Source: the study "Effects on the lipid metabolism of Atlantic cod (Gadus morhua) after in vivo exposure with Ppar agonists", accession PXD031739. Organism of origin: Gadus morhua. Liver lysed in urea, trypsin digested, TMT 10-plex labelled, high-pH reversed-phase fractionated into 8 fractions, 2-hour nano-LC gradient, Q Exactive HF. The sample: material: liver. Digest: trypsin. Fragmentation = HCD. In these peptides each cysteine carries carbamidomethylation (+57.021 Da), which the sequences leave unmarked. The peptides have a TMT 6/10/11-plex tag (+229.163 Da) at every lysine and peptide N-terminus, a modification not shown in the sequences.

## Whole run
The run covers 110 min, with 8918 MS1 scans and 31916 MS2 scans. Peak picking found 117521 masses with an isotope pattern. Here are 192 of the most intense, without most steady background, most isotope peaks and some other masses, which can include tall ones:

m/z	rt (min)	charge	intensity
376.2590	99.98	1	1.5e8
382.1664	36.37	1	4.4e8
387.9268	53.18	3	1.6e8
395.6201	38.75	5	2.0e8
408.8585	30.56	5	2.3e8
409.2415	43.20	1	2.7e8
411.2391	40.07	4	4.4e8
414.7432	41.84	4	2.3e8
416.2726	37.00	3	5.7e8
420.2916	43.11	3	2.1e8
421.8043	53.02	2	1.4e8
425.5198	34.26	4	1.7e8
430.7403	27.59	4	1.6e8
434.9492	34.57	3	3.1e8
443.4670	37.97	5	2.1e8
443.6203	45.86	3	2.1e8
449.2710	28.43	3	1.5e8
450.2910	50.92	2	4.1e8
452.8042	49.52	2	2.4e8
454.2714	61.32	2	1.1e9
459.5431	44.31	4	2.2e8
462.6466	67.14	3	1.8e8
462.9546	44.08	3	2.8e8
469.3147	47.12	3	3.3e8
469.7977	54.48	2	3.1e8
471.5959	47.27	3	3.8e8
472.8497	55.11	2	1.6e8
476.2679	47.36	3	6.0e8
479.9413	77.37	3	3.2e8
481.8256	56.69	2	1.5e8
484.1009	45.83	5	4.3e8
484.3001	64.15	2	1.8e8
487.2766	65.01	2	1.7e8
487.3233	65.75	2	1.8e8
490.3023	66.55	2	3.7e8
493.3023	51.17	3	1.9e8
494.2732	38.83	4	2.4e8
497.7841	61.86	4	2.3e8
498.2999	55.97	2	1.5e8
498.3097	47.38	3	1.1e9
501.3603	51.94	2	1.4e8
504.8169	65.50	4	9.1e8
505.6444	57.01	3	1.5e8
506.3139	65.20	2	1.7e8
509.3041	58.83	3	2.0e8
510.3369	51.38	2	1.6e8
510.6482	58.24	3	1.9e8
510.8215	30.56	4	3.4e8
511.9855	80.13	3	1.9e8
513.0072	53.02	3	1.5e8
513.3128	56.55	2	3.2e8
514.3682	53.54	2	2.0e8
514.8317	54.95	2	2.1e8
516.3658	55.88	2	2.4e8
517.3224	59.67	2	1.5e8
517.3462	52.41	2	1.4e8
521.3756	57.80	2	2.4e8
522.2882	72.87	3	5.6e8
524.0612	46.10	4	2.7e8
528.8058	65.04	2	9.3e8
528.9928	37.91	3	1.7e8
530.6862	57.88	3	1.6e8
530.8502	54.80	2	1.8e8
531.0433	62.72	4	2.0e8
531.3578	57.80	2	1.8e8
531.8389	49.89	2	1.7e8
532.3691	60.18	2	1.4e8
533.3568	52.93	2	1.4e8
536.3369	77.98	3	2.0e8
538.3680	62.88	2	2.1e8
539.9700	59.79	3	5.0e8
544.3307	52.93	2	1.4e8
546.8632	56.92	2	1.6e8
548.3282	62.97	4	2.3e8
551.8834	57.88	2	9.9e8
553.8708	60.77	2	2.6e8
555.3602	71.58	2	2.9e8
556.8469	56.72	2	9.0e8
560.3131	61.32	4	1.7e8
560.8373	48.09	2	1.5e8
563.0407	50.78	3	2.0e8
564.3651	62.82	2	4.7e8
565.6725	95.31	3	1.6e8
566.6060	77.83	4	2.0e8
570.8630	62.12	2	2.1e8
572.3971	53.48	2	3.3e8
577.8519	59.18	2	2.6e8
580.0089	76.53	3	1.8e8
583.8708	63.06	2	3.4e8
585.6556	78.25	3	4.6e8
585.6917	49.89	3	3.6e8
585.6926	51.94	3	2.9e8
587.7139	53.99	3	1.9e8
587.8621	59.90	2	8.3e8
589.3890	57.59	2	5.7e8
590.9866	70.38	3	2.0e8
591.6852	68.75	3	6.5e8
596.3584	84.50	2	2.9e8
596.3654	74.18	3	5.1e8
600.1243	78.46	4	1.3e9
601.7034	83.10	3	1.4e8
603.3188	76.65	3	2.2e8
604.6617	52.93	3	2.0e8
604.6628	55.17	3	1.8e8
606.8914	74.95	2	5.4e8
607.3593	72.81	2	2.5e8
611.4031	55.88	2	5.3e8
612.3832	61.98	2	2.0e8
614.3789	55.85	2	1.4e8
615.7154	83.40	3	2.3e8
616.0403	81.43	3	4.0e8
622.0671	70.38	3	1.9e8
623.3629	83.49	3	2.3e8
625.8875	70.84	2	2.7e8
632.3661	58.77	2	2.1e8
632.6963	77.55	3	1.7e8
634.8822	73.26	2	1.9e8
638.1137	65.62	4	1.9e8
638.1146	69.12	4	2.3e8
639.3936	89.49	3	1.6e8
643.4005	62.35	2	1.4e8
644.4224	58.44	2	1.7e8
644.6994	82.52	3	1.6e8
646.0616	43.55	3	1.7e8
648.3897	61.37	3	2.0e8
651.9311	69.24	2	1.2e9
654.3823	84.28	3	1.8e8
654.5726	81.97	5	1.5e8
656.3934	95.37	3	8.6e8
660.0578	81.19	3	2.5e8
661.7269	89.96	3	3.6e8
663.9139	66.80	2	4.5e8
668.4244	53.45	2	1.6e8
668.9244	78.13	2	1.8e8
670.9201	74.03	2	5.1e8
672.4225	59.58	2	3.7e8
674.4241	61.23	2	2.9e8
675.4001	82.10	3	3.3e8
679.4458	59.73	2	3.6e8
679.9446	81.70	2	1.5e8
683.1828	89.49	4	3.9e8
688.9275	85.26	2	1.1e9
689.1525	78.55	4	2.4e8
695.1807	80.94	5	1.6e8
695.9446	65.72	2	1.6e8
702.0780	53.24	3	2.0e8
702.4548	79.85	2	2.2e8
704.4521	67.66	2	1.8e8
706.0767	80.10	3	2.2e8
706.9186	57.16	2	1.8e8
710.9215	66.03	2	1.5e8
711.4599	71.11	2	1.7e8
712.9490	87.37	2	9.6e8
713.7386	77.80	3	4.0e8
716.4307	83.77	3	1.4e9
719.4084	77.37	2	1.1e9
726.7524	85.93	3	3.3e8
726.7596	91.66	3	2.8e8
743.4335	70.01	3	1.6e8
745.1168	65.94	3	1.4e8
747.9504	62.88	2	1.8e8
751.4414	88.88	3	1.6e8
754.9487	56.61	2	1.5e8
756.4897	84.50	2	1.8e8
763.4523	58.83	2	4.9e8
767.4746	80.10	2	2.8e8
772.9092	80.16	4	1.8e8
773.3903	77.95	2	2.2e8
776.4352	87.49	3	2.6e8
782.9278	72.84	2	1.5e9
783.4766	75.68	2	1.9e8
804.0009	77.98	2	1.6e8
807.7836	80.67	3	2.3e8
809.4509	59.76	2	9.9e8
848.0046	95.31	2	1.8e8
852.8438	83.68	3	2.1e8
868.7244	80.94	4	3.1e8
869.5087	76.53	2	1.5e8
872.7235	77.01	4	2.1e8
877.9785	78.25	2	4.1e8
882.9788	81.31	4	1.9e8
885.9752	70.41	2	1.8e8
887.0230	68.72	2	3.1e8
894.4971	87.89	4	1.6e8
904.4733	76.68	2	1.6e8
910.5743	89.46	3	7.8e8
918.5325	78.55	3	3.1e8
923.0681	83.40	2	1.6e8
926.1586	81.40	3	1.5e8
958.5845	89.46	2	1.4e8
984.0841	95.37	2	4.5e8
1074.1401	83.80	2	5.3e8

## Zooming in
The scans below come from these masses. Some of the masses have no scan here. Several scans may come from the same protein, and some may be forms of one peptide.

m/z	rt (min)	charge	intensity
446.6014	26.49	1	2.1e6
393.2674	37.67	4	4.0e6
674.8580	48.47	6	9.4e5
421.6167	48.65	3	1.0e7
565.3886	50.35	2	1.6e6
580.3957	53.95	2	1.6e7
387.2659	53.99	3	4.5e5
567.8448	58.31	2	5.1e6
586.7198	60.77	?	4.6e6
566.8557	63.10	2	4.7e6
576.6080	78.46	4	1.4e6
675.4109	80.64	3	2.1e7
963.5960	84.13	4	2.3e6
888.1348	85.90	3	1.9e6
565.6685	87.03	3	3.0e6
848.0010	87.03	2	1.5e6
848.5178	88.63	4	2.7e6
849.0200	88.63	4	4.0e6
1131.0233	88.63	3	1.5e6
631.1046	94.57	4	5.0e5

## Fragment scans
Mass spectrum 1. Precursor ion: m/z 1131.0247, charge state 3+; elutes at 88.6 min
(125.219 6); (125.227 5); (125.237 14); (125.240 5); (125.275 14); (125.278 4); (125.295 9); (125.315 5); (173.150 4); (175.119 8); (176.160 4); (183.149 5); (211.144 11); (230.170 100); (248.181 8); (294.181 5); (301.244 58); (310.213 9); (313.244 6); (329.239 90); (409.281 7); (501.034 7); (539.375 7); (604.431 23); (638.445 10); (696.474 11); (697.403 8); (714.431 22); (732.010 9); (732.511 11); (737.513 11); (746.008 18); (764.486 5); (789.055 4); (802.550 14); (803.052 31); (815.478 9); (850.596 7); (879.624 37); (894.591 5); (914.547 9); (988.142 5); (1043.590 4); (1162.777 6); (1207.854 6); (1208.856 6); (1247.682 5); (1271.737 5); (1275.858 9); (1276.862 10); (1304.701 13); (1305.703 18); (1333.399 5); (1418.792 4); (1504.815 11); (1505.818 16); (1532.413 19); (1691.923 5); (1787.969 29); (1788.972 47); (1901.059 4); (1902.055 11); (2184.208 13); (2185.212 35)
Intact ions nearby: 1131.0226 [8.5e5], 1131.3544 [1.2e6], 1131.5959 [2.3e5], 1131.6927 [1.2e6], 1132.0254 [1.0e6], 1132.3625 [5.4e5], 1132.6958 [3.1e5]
Fragment assignments: 175.119 = y1; 183.149 = internal PL-CO; 211.144 = internal PL; 230.170 = intact tag; 294.181 = internal PPV; 301.244 = a1; 310.213 = internal PLV; 329.239 = b1; 409.281 = internal PLVV; 539.375 = b3; 604.431 = b7²⁺; 638.445 = b4; 696.474 = b9²⁺; 697.403 = y6-NH3; 714.431 = y6; 737.513 = b5; 746.008 = b10²⁺; 802.550 = b11²⁺; 815.478 = y7; 850.596 = b6; 879.624 = internal PLVVLK; 894.591 = b13²⁺; 914.547 = y8; 1043.590 = y9; 1207.854 = b7; 1208.856 = b7 isotope; 1247.682 = y11; 1304.701 = y12; 1305.703 = y12 isotope; 1504.815 = y14; 1505.818 = y14 isotope; 1787.969 = y17; 1788.972 = y17 isotope; 1901.059 = y18; 2184.208 = y21
Putative IDs:
1. VPLVVLKPSVLPSVSLGGFEVTPPVVFR 99%
Protein: Nucleophosmin (A0A8C4YY67)

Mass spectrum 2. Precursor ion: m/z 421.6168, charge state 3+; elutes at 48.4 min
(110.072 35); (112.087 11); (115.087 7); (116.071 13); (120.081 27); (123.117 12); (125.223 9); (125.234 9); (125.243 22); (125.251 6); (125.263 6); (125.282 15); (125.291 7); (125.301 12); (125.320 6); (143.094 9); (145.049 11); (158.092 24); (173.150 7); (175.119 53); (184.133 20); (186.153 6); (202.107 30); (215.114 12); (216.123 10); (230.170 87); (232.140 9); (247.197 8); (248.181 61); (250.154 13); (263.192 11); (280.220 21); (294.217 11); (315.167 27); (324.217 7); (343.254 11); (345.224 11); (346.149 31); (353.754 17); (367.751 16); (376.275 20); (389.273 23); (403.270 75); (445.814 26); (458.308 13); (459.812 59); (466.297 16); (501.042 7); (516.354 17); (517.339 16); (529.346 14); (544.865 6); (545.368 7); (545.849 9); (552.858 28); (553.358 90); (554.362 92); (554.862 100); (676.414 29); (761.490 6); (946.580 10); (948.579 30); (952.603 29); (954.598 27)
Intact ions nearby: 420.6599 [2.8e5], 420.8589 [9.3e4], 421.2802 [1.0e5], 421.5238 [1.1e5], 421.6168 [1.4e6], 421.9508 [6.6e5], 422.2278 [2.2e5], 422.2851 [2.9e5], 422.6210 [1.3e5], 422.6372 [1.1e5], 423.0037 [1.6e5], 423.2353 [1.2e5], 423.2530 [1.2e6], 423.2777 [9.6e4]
Fragment assignments: 112.087 = Imm-R-NH3; 120.081 = Imm-F; 158.092 = y1-NH3; 175.119 = y1; 215.114 = y2-NH3; 230.170 = intact tag; 232.140 = y2; 294.217 = b1²⁺; 345.224 = y3; 367.751 = b2²⁺; 403.270 = b3²⁺; 458.308 = y4; 459.812 = b4²⁺; 516.354 = b5²⁺; 529.346 = y5; 544.865 = b6²⁺; 545.368 = b6²⁺ isotope; 676.414 = y6
Putative IDs:
1. KFALLGR 99%
Protein: Large ribosomal subunit protein uL13 (rpl13a, A0A8C4ZCH4)

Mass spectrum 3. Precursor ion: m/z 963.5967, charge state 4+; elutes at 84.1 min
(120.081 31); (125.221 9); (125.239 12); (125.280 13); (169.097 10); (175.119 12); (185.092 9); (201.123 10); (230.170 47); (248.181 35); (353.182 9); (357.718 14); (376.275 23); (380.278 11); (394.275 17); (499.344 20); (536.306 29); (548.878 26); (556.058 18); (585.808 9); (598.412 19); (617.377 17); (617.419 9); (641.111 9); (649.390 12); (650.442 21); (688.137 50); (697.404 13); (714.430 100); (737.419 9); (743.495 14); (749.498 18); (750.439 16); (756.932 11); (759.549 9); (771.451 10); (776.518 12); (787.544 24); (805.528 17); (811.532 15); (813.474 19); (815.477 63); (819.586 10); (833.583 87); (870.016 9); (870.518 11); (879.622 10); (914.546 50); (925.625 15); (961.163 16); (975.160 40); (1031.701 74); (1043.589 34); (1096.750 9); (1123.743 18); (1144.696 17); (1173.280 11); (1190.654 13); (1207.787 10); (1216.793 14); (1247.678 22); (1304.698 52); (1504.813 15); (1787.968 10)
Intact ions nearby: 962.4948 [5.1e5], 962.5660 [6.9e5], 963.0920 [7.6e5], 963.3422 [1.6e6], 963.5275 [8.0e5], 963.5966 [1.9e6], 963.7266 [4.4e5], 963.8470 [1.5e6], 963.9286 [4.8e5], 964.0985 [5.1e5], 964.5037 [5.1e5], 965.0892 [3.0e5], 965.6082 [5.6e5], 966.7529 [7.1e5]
Fragment assignments: 120.081 = Imm-F; 175.119 = y1; 185.092 = internal PS; 201.123 = internal SL; 230.170 = intact tag; 357.718 = y6²⁺; 394.275 = b3²⁺; 499.344 = b5²⁺; 548.878 = b6²⁺; 556.058 = b9³⁺; 598.412 = b7²⁺; 617.377 = y5; 617.419 = b11³⁺; 650.442 = b12³⁺; 688.137 = b13³⁺; 697.404 = y6-NH3; 714.430 = y6; 749.498 = b15³⁺; 759.549 = a3; 787.544 = b3; 811.532 = b17³⁺; 815.477 = y7; 833.583 = b9²⁺; 879.622 = internal PLVVLK; 914.546 = y8; 925.625 = b11²⁺; 975.160 = b12²⁺; 1031.701 = b13²⁺; 1043.589 = y9; 1096.750 = b6; 1123.743 = b15²⁺; 1173.280 = b16²⁺; 1190.654 = y10; 1207.787 = b17-H2O²⁺; 1216.793 = b17²⁺; 1247.678 = y11; 1304.698 = y12; 1504.813 = y14; 1787.968 = y17
Putative IDs:
1. TKVPLVVLKPSVLPSVSLGGFEVTPPVVFR picked at isotope +2 99%
Protein: Nucleophosmin (A0A8C4YY67)

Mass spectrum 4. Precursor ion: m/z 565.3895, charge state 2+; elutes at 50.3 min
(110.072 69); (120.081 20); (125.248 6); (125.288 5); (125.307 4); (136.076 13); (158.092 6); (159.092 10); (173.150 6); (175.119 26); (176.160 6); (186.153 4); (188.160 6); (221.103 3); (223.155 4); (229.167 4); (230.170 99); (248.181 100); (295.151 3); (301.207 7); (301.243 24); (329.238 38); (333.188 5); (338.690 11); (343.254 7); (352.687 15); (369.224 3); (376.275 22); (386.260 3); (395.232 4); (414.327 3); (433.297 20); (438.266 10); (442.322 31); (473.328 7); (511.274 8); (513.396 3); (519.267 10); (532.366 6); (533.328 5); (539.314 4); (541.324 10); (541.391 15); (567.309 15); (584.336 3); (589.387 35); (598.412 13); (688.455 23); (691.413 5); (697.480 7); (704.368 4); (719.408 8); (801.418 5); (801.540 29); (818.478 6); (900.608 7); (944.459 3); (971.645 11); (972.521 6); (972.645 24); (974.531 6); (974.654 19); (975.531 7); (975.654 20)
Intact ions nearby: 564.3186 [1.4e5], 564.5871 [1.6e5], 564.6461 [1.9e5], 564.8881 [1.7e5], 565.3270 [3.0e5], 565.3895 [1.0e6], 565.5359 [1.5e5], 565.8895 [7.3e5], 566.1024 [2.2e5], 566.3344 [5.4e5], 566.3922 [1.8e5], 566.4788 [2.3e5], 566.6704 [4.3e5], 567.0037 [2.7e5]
Fragment assignments: 230.170 = intact tag; 301.243 = a1; 329.238 = b1; 376.275 = y1; 414.327 = a2; 433.297 = y2; 442.322 = b2; 513.396 = a3; 532.366 = y3; 541.391 = b3; 589.387 = y4; 598.412 = b4; 688.455 = y5; 697.480 = b5; 801.540 = y6
Putative IDs:
1. VLVGVGK 99%
Protein: Splicing factor 3B subunit 3 (sf3b3, A0A8C4Z7A0)

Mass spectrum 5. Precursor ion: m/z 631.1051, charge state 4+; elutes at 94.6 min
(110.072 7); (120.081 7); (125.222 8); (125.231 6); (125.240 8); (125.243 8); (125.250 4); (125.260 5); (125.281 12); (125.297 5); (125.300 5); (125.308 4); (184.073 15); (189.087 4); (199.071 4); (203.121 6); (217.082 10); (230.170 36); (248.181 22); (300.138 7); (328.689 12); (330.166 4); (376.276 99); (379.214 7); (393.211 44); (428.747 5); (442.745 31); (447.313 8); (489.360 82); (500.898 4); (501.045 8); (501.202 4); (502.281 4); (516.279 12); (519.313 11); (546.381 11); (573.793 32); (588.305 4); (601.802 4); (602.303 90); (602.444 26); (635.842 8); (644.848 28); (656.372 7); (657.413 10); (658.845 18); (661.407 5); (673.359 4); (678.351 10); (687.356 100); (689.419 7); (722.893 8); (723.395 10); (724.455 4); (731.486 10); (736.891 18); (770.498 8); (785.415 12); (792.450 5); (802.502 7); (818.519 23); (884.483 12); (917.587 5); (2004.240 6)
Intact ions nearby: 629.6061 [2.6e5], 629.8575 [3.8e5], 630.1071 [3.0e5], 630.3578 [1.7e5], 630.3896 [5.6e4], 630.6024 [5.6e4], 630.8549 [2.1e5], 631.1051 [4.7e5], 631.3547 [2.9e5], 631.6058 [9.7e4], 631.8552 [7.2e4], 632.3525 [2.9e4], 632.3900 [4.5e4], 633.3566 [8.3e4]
Fragment assignments: no ion series assigned
Putative IDs: unassigned

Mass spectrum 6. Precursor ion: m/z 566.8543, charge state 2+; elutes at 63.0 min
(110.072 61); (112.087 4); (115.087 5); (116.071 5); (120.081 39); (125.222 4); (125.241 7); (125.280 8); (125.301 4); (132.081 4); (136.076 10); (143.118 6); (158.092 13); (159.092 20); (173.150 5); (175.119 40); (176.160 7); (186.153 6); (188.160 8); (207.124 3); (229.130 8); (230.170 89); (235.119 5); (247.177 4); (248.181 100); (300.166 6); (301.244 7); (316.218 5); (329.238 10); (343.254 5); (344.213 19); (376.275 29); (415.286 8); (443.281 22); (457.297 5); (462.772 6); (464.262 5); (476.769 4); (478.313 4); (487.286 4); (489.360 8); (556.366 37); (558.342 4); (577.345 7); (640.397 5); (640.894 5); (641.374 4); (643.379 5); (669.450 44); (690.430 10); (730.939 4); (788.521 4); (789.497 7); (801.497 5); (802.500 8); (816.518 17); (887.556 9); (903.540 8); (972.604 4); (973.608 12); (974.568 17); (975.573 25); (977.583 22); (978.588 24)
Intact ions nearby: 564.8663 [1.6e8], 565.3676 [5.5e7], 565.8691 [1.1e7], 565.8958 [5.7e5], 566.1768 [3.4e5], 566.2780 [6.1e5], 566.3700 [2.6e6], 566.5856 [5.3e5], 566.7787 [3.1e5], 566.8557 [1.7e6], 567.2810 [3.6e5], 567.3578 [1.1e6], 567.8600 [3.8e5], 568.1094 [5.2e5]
Fragment assignments: 112.087 = Imm-R-NH3; 120.081 = Imm-F; 158.092 = y1-NH3; 175.119 = y1; 229.130 = y2-NH3; 230.170 = intact tag; 300.166 = y3-NH3; 316.218 = a1; 344.213 = b1; 415.286 = a2; 443.281 = b2; 464.262 = y4; 556.366 = b3; 558.342 = precursor-NH3²⁺; 577.345 = y5; 669.450 = b4; 690.430 = y6; 788.521 = a5; 789.497 = y7; 816.518 = b5; 887.556 = b6
Putative IDs:
1. NVLLFAAR 99%
Protein: Uncharacterized protein (A0A8C5A1D1)

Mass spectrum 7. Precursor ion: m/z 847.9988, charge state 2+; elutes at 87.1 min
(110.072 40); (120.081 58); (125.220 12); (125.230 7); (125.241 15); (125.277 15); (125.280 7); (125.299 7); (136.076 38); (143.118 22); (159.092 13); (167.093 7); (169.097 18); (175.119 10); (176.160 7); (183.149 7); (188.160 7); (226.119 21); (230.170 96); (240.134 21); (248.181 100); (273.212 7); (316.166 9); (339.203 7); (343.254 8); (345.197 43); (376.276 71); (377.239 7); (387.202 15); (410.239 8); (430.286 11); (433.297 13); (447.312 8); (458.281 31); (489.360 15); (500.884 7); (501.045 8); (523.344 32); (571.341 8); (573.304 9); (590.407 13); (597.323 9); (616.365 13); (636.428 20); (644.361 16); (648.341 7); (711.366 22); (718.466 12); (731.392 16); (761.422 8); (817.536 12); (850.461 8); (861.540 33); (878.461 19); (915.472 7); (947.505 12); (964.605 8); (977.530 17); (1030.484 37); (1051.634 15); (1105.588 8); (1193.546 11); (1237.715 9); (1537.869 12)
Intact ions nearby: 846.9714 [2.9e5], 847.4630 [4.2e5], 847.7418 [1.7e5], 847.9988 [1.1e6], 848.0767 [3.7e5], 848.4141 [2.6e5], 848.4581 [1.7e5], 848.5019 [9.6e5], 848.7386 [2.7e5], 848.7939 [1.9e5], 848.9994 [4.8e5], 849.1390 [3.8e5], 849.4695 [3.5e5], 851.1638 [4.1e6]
Fragment assignments: 120.081 = Imm-F; 159.092 = Imm-W; 230.170 = intact tag; 345.197 = b1; 376.276 = y1; 387.202 = internal LWS; 430.286 = a2; 458.281 = b2; 489.360 = y2; 590.407 = y3; 616.365 = a3; 644.361 = b3; 718.466 = y4; 731.392 = b4; 817.536 = y5; 850.461 = a5; 878.461 = b5; 964.605 = y6; 977.530 = b6; 1051.634 = y7; 1105.588 = b7; 1237.715 = y8
Putative IDs:
1. DLWSFVQTLK 99%
Protein: Nucleophosmin (A0A8C4YY67)

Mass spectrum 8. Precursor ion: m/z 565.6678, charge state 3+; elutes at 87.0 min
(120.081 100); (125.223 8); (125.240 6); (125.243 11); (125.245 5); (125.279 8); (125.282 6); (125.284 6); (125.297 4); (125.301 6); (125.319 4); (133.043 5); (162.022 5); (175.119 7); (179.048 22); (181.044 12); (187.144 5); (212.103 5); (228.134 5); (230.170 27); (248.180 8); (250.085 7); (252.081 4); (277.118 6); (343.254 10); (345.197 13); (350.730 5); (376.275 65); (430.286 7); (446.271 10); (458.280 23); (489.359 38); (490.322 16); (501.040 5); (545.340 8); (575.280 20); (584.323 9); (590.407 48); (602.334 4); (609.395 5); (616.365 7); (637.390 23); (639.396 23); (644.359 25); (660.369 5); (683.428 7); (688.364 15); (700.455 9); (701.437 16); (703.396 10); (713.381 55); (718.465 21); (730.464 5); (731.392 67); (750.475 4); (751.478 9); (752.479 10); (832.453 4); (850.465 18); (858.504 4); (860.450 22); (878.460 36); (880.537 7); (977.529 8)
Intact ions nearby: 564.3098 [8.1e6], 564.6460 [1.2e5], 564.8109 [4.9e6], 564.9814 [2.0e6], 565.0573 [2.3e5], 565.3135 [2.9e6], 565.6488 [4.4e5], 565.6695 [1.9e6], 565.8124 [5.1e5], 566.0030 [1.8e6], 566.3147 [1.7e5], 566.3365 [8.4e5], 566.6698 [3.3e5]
The same neutral mass as scan 7, at another charge and at about the same time. Recurring here: scan 7's b3, b4, b5, b6, y1, y2, y3 and y4.
Fragment assignments: 120.081 = Imm-F; 228.134 = internal VQ; 230.170 = intact tag; 345.197 = b1; 350.730 = y4-H2O²⁺; 376.275 = y1; 430.286 = a2; 458.280 = b2; 489.359 = y2; 590.407 = y3; 616.365 = a3; 644.359 = b3; 700.455 = y4-H2O; 701.437 = y4-NH3; 703.396 = a4; 713.381 = b4-H2O; 718.465 = y4; 731.392 = b4; 850.465 = a5; 860.450 = b5-H2O; 878.460 = b5; 977.529 = b6
Putative IDs:
1. DLWSFVQTLK 99%
Protein: Nucleophosmin (A0A8C4YY67)
Probably co-isolated: CANIFEALVGTLR [z=3] - 175.119 = y1; 446.271 = y4; 545.340 = y5; 575.280 = b3; 688.364 = b4; 858.504 = y8

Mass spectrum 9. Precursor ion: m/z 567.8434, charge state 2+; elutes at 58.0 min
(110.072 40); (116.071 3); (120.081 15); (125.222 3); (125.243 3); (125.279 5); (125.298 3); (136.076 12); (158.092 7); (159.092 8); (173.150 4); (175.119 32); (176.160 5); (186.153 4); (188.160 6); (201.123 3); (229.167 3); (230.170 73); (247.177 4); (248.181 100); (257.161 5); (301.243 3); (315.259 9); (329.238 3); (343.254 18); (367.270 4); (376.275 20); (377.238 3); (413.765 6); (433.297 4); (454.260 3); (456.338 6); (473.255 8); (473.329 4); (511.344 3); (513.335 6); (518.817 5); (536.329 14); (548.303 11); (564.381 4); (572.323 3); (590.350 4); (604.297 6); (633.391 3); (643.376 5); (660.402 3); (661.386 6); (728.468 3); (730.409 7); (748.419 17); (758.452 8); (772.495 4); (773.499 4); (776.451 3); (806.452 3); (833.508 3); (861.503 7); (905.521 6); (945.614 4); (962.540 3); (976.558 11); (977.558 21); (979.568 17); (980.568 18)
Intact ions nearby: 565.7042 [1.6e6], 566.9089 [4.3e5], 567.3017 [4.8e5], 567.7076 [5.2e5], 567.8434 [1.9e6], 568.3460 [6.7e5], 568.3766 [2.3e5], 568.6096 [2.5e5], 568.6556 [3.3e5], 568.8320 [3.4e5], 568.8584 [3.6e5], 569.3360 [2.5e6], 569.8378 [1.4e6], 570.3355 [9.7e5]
Fragment assignments: 120.081 = Imm-F; 158.092 = y1-NH3; 175.119 = y1; 230.170 = intact tag; 257.161 = y2-NH3; 377.238 = b1; 548.303 = b3; 633.391 = a4; 643.376 = b4-H2O; 661.386 = b4; 730.409 = b5-H2O; 748.419 = b5; 758.452 = y7; 833.508 = a6; 861.503 = b6
Putative IDs:
1. FGNISIVR 99%
Protein: Splicing factor 3B subunit 3 (sf3b3, A0A8C4Z7A0)

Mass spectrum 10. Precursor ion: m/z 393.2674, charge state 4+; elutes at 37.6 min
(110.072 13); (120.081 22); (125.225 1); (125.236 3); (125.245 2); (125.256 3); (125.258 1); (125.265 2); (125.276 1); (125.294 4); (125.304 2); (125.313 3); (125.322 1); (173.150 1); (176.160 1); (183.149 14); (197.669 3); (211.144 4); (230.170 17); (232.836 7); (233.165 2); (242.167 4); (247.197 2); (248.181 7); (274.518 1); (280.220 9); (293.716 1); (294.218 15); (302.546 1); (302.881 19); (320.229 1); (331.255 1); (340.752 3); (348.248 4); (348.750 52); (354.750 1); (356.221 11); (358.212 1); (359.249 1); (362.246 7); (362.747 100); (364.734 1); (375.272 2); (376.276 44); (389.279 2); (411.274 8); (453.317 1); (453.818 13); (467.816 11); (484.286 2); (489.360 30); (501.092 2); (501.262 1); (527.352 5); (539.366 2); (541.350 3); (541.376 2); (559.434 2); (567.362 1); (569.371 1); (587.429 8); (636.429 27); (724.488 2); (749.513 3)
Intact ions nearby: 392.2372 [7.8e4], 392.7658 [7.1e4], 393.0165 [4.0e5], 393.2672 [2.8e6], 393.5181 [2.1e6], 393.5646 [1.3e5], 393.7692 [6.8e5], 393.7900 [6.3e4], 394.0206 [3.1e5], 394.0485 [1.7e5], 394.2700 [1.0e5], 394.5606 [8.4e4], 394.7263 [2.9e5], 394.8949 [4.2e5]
Fragment assignments: 110.072 = Imm-H; 120.081 = Imm-F; 183.149 = internal PL-CO; 211.144 = internal PL; 230.170 = intact tag; 242.167 = b2³⁺; 274.518 = b3³⁺; 294.218 = b1²⁺; 358.212 = internal PLF; 359.249 = y1-NH3; 362.747 = b2²⁺; 376.276 = y1; 411.274 = b3²⁺; 467.816 = b4²⁺; 489.360 = y2; 541.350 = b5²⁺; 559.434 = a1; 587.429 = b1; 636.429 = y3; 724.488 = b2; 749.513 = y4
Putative IDs:
1. KHPLFLK 99%
Protein: Secernin 3 (SCRN3, A0A8C4Z196)

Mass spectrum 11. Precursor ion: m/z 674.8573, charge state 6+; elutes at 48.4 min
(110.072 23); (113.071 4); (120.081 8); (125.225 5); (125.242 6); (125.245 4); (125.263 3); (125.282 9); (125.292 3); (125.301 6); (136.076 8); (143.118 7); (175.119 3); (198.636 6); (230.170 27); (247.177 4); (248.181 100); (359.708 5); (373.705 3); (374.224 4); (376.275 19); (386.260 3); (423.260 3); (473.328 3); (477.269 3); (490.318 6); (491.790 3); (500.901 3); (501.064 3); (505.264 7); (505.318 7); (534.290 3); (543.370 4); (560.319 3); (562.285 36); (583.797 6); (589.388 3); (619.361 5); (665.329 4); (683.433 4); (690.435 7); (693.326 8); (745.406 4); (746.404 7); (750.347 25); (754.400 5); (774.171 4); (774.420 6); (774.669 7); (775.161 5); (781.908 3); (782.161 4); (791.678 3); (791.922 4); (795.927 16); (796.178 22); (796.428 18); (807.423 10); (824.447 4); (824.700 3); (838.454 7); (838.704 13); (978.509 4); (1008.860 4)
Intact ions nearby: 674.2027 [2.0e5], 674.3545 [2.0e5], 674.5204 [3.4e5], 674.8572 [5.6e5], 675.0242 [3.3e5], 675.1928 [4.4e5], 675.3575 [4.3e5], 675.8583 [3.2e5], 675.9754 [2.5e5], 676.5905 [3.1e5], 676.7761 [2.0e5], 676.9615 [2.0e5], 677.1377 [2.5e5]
Fragment assignments: no ion series assigned
Putative IDs: no reliable match

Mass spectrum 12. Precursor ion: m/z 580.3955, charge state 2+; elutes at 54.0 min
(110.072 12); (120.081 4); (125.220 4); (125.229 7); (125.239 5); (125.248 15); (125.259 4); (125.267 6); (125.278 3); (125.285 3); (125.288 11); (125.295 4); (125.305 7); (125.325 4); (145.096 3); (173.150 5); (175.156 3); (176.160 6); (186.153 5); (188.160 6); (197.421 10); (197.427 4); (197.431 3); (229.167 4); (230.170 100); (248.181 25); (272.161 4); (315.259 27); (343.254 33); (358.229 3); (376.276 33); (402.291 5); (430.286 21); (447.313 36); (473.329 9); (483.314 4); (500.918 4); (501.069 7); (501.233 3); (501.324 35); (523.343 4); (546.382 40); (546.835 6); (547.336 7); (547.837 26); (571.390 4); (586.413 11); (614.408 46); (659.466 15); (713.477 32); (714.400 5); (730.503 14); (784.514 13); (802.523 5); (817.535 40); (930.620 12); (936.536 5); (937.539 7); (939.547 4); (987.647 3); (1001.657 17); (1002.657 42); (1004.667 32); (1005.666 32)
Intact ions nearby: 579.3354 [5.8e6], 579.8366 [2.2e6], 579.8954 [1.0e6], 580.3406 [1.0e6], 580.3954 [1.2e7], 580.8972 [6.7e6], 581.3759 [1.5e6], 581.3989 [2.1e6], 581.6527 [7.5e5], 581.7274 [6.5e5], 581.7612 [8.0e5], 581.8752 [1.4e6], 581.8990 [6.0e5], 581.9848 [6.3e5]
Fragment assignments: 230.170 = intact tag; 272.161 = internal SAI; 315.259 = a1; 343.254 = b1; 376.276 = y1; 402.291 = a2; 430.286 = b2; 447.313 = y2; 473.329 = a3; 483.314 = b3-H2O; 501.324 = b3; 546.382 = y3; 571.390 = precursor-H2O²⁺; 586.413 = a4; 614.408 = b4; 659.466 = y4; 713.477 = b5; 730.503 = y5; 784.514 = b6; 817.535 = y6
Putative IDs:
1. LSAIVAK 99%
Protein: Large ribosomal subunit protein uL13 (rpl13a, A0A8C4ZCH4)

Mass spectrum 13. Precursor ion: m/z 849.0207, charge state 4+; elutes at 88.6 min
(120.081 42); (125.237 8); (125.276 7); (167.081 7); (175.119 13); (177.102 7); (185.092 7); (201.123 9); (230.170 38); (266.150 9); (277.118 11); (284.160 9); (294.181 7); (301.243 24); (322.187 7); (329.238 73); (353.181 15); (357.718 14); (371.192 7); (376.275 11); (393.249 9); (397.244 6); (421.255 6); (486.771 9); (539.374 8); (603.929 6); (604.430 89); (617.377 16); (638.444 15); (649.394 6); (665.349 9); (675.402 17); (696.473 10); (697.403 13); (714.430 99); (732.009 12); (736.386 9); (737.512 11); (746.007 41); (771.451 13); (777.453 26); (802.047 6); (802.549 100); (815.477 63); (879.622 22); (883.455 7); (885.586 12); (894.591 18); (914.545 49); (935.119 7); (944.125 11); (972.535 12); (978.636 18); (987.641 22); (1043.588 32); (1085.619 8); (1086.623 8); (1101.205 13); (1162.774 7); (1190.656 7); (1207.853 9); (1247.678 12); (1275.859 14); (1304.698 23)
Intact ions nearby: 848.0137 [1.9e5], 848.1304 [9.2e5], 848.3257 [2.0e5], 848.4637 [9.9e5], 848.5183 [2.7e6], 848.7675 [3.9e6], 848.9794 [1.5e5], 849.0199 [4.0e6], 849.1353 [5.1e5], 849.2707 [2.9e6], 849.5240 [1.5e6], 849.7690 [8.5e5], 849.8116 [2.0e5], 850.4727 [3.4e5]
Fragment assignments: 120.081 = Imm-F; 167.081 = internal PS-H2O; 175.119 = y1; 185.092 = internal PS; 201.123 = internal SL; 230.170 = intact tag; 266.150 = internal PSV-H2O; 277.118 = internal FE; 284.160 = internal PSV; 294.181 = internal PPV; 301.243 = a1; 322.187 = y2; 329.238 = b1; 357.718 = y6²⁺; 371.192 = internal PSVS; 393.249 = internal PPVV; 397.244 = internal PSVL; 421.255 = y3; 539.374 = b3; 604.430 = b7²⁺; 617.377 = y5; 638.444 = b4; 696.473 = b9²⁺; 697.403 = y6-NH3; 714.430 = y6; 737.512 = b5; 746.007 = b10²⁺; 802.549 = b11²⁺; 815.477 = y7; 879.622 = internal PLVVLK; 885.586 = b13-H2O²⁺; 894.591 = b13²⁺; 914.545 = y8; 935.119 = b14-H2O²⁺; 944.125 = b14²⁺; 978.636 = b15-H2O²⁺; 987.641 = b15²⁺; 1043.588 = y9; 1101.205 = b18²⁺; 1190.656 = y10; 1207.853 = b7; 1247.678 = y11; 1304.698 = y12
Putative IDs:
1. VPLVVLKPSVLPSVSLGGFEVTPPVVFR picked at isotope +2 99%
Protein: Nucleophosmin (A0A8C4YY67)

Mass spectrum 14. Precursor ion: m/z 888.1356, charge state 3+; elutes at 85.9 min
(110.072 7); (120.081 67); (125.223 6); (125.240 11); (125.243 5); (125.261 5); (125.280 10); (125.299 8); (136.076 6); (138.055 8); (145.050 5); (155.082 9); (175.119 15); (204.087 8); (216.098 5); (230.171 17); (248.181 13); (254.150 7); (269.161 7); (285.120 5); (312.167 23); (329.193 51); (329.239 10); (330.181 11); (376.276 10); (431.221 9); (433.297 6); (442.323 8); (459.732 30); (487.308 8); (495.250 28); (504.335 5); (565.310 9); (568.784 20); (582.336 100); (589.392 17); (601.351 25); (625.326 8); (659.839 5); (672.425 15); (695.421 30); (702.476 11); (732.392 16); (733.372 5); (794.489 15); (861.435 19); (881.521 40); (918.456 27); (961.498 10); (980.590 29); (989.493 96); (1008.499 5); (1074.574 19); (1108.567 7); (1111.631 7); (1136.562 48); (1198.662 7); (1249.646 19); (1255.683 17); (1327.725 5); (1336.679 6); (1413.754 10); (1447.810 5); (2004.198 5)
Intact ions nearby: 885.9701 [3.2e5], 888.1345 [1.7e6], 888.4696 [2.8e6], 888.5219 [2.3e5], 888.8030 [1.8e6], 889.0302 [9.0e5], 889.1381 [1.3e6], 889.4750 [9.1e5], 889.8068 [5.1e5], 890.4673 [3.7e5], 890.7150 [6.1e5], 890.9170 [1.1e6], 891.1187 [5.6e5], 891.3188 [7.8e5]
Fragment assignments: 120.081 = Imm-F; 155.082 = internal PG; 175.119 = y1; 216.098 = internal SAG; 230.171 = intact tag; 254.150 = internal PGV; 312.167 = y3-NH3; 329.193 = y3; 487.308 = b3; 565.310 = y6-NH3; 582.336 = y6; 601.351 = b4; 695.421 = y7; 732.392 = b5; 794.489 = y8; 861.435 = b6; 881.521 = y9; 918.456 = b7; 961.498 = a8; 980.590 = y10; 989.493 = b8; 1108.567 = a9; 1111.631 = y11; 1136.562 = b9; 1198.662 = y12; 1249.646 = b10; 1255.683 = y13; 1336.679 = b11; 1413.754 = y15
Putative IDs:
1. SGINMEGAFLSAGSMVSVIPGVPGR 99%
Protein: Secernin 3 (SCRN3, A0A8C4Z196)

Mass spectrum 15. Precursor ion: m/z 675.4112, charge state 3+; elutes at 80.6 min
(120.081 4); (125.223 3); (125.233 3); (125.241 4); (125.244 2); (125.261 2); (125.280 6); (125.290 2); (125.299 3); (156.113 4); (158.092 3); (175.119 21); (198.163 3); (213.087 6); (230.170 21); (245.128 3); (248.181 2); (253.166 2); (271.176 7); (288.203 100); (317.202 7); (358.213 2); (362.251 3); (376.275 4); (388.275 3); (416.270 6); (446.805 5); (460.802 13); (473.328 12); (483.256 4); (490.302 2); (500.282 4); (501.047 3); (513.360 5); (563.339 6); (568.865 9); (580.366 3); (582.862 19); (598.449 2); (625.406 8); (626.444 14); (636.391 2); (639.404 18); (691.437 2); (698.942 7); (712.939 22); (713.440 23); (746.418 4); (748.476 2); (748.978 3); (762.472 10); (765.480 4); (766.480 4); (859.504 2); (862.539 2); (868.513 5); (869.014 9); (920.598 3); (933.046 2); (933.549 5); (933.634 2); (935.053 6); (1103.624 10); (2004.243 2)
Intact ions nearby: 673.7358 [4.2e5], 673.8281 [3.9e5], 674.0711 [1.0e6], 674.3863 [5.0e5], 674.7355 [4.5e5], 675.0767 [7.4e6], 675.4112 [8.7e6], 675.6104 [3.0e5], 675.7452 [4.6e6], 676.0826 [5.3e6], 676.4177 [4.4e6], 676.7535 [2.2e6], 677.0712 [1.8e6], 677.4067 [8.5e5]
Fragment assignments: 120.081 = Imm-F; 158.092 = y1-NH3; 175.119 = y1; 213.087 = internal PD; 230.170 = intact tag; 245.128 = internal PF; 271.176 = y2-NH3; 288.203 = y2; 317.202 = b1; 358.213 = internal PFI; 388.275 = a2; 416.270 = b2; 460.802 = b4²⁺; 483.256 = y4-NH3; 500.282 = y4; 563.339 = b3; 582.862 = b6²⁺; 639.404 = b7²⁺; 712.939 = b8²⁺; 713.440 = b8²⁺ isotope; 746.418 = y6; 762.472 = b9²⁺; 859.504 = y7; 868.513 = b11²⁺; 869.014 = b11²⁺ isotope; 920.598 = b4; 1103.624 = y9
Putative IDs:
1. SVFKPFIFVPDIR picked at isotope +1 99%
Protein: Secernin 3 (SCRN3, A0A8C4Z196)

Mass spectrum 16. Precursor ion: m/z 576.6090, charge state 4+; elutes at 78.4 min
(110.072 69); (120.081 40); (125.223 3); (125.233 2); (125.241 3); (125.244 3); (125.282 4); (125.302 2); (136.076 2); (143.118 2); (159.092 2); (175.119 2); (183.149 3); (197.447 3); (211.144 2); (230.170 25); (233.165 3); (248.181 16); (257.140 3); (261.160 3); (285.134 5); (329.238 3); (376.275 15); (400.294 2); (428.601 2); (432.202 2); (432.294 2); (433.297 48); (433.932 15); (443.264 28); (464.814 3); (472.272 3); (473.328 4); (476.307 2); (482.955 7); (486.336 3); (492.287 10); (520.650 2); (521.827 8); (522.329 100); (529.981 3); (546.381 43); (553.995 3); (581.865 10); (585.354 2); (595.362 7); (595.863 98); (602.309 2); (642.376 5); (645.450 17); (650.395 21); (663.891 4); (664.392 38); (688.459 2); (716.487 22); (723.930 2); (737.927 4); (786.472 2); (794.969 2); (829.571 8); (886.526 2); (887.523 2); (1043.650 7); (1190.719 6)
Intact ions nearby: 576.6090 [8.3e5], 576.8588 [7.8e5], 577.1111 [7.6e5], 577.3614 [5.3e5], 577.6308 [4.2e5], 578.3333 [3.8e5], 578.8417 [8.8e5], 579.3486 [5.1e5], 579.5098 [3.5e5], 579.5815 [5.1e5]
Fragment assignments: 110.072 = Imm-H; 120.081 = Imm-F; 230.170 = intact tag; 233.165 = internal FL-CO; 257.140 = internal FH-CO; 261.160 = internal FL; 285.134 = internal FH; 329.238 = b1; 376.275 = y1; 400.294 = b3²⁺; 432.202 = internal FHF; 433.297 = y2; 443.264 = b7³⁺; 464.814 = b4²⁺; 492.287 = b8³⁺; 522.329 = b5²⁺; 529.981 = b9³⁺; 546.381 = y3; 595.863 = b6²⁺; 645.450 = y4; 664.392 = b7²⁺; 716.487 = y5; 737.927 = b8²⁺; 829.571 = y6; 1043.650 = b5; 1190.719 = b6
Putative IDs:
1. VKLEDFHFLAVLGK 99%
Protein: Protein kinase C (PRKCA, A0A8C5B954)

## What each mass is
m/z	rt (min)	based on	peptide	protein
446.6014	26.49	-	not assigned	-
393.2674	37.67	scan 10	KHPLFLK	SCRN3
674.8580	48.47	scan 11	not assigned	-
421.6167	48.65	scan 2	KFALLGR	rpl13a
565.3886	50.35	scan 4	VLVGVGK	sf3b3
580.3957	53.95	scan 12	LSAIVAK	rpl13a
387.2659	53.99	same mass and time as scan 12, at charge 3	LSAIVAK	rpl13a
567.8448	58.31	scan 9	FGNISIVR	sf3b3
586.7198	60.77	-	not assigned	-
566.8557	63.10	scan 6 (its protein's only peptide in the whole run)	NVLLFAAR	Uncharacterized protein (A0A8C5A1D1) (rests on one peptide)
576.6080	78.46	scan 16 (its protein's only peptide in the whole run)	VKLEDFHFLAVLGK	PRKCA (rests on one peptide)
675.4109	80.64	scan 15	SVFKPFIFVPDIR picked at isotope +1	SCRN3
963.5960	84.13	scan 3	TKVPLVVLKPSVLPSVSLGGFEVTPPVVFR picked at isotope +2	Nucleophosmin (A0A8C4YY67)
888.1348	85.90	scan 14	SGINMEGAFLSAGSMVSVIPGVPGR	SCRN3
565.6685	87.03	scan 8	DLWSFVQTLK	Nucleophosmin (A0A8C4YY67)
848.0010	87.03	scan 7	DLWSFVQTLK	Nucleophosmin (A0A8C4YY67)
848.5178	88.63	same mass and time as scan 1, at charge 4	VPLVVLKPSVLPSVSLGGFEVTPPVVFR	Nucleophosmin (A0A8C4YY67)
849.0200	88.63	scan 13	VPLVVLKPSVLPSVSLGGFEVTPPVVFR picked at isotope +2	Nucleophosmin (A0A8C4YY67)
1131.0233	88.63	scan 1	VPLVVLKPSVLPSVSLGGFEVTPPVVFR	Nucleophosmin (A0A8C4YY67)
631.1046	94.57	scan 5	not assigned	-

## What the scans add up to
- Scans 1, 3, 7, 8 and 13: 3 peptides of Nucleophosmin (A0A8C4YY67). These scans cover residues 70-99 and 240-249 of its 252 residues.
- Scans 2 and 12: 2 peptides of Large ribosomal subunit protein uL13 (rpl13a, A0A8C4ZCH4). These scans cover residues 26-32 and 141-147 of its 210 residues.
- Scans 4 and 9: 2 peptides of Splicing factor 3B subunit 3 (sf3b3, A0A8C4Z7A0). These scans cover residues 959-965 and 1050-1057 of its 1217 residues.
- Scans 10, 14 and 15: 3 peptides of Secernin 3 (SCRN3, A0A8C4Z196). These scans cover residues 267-291, 306-318 and 347-353 of its 420 residues.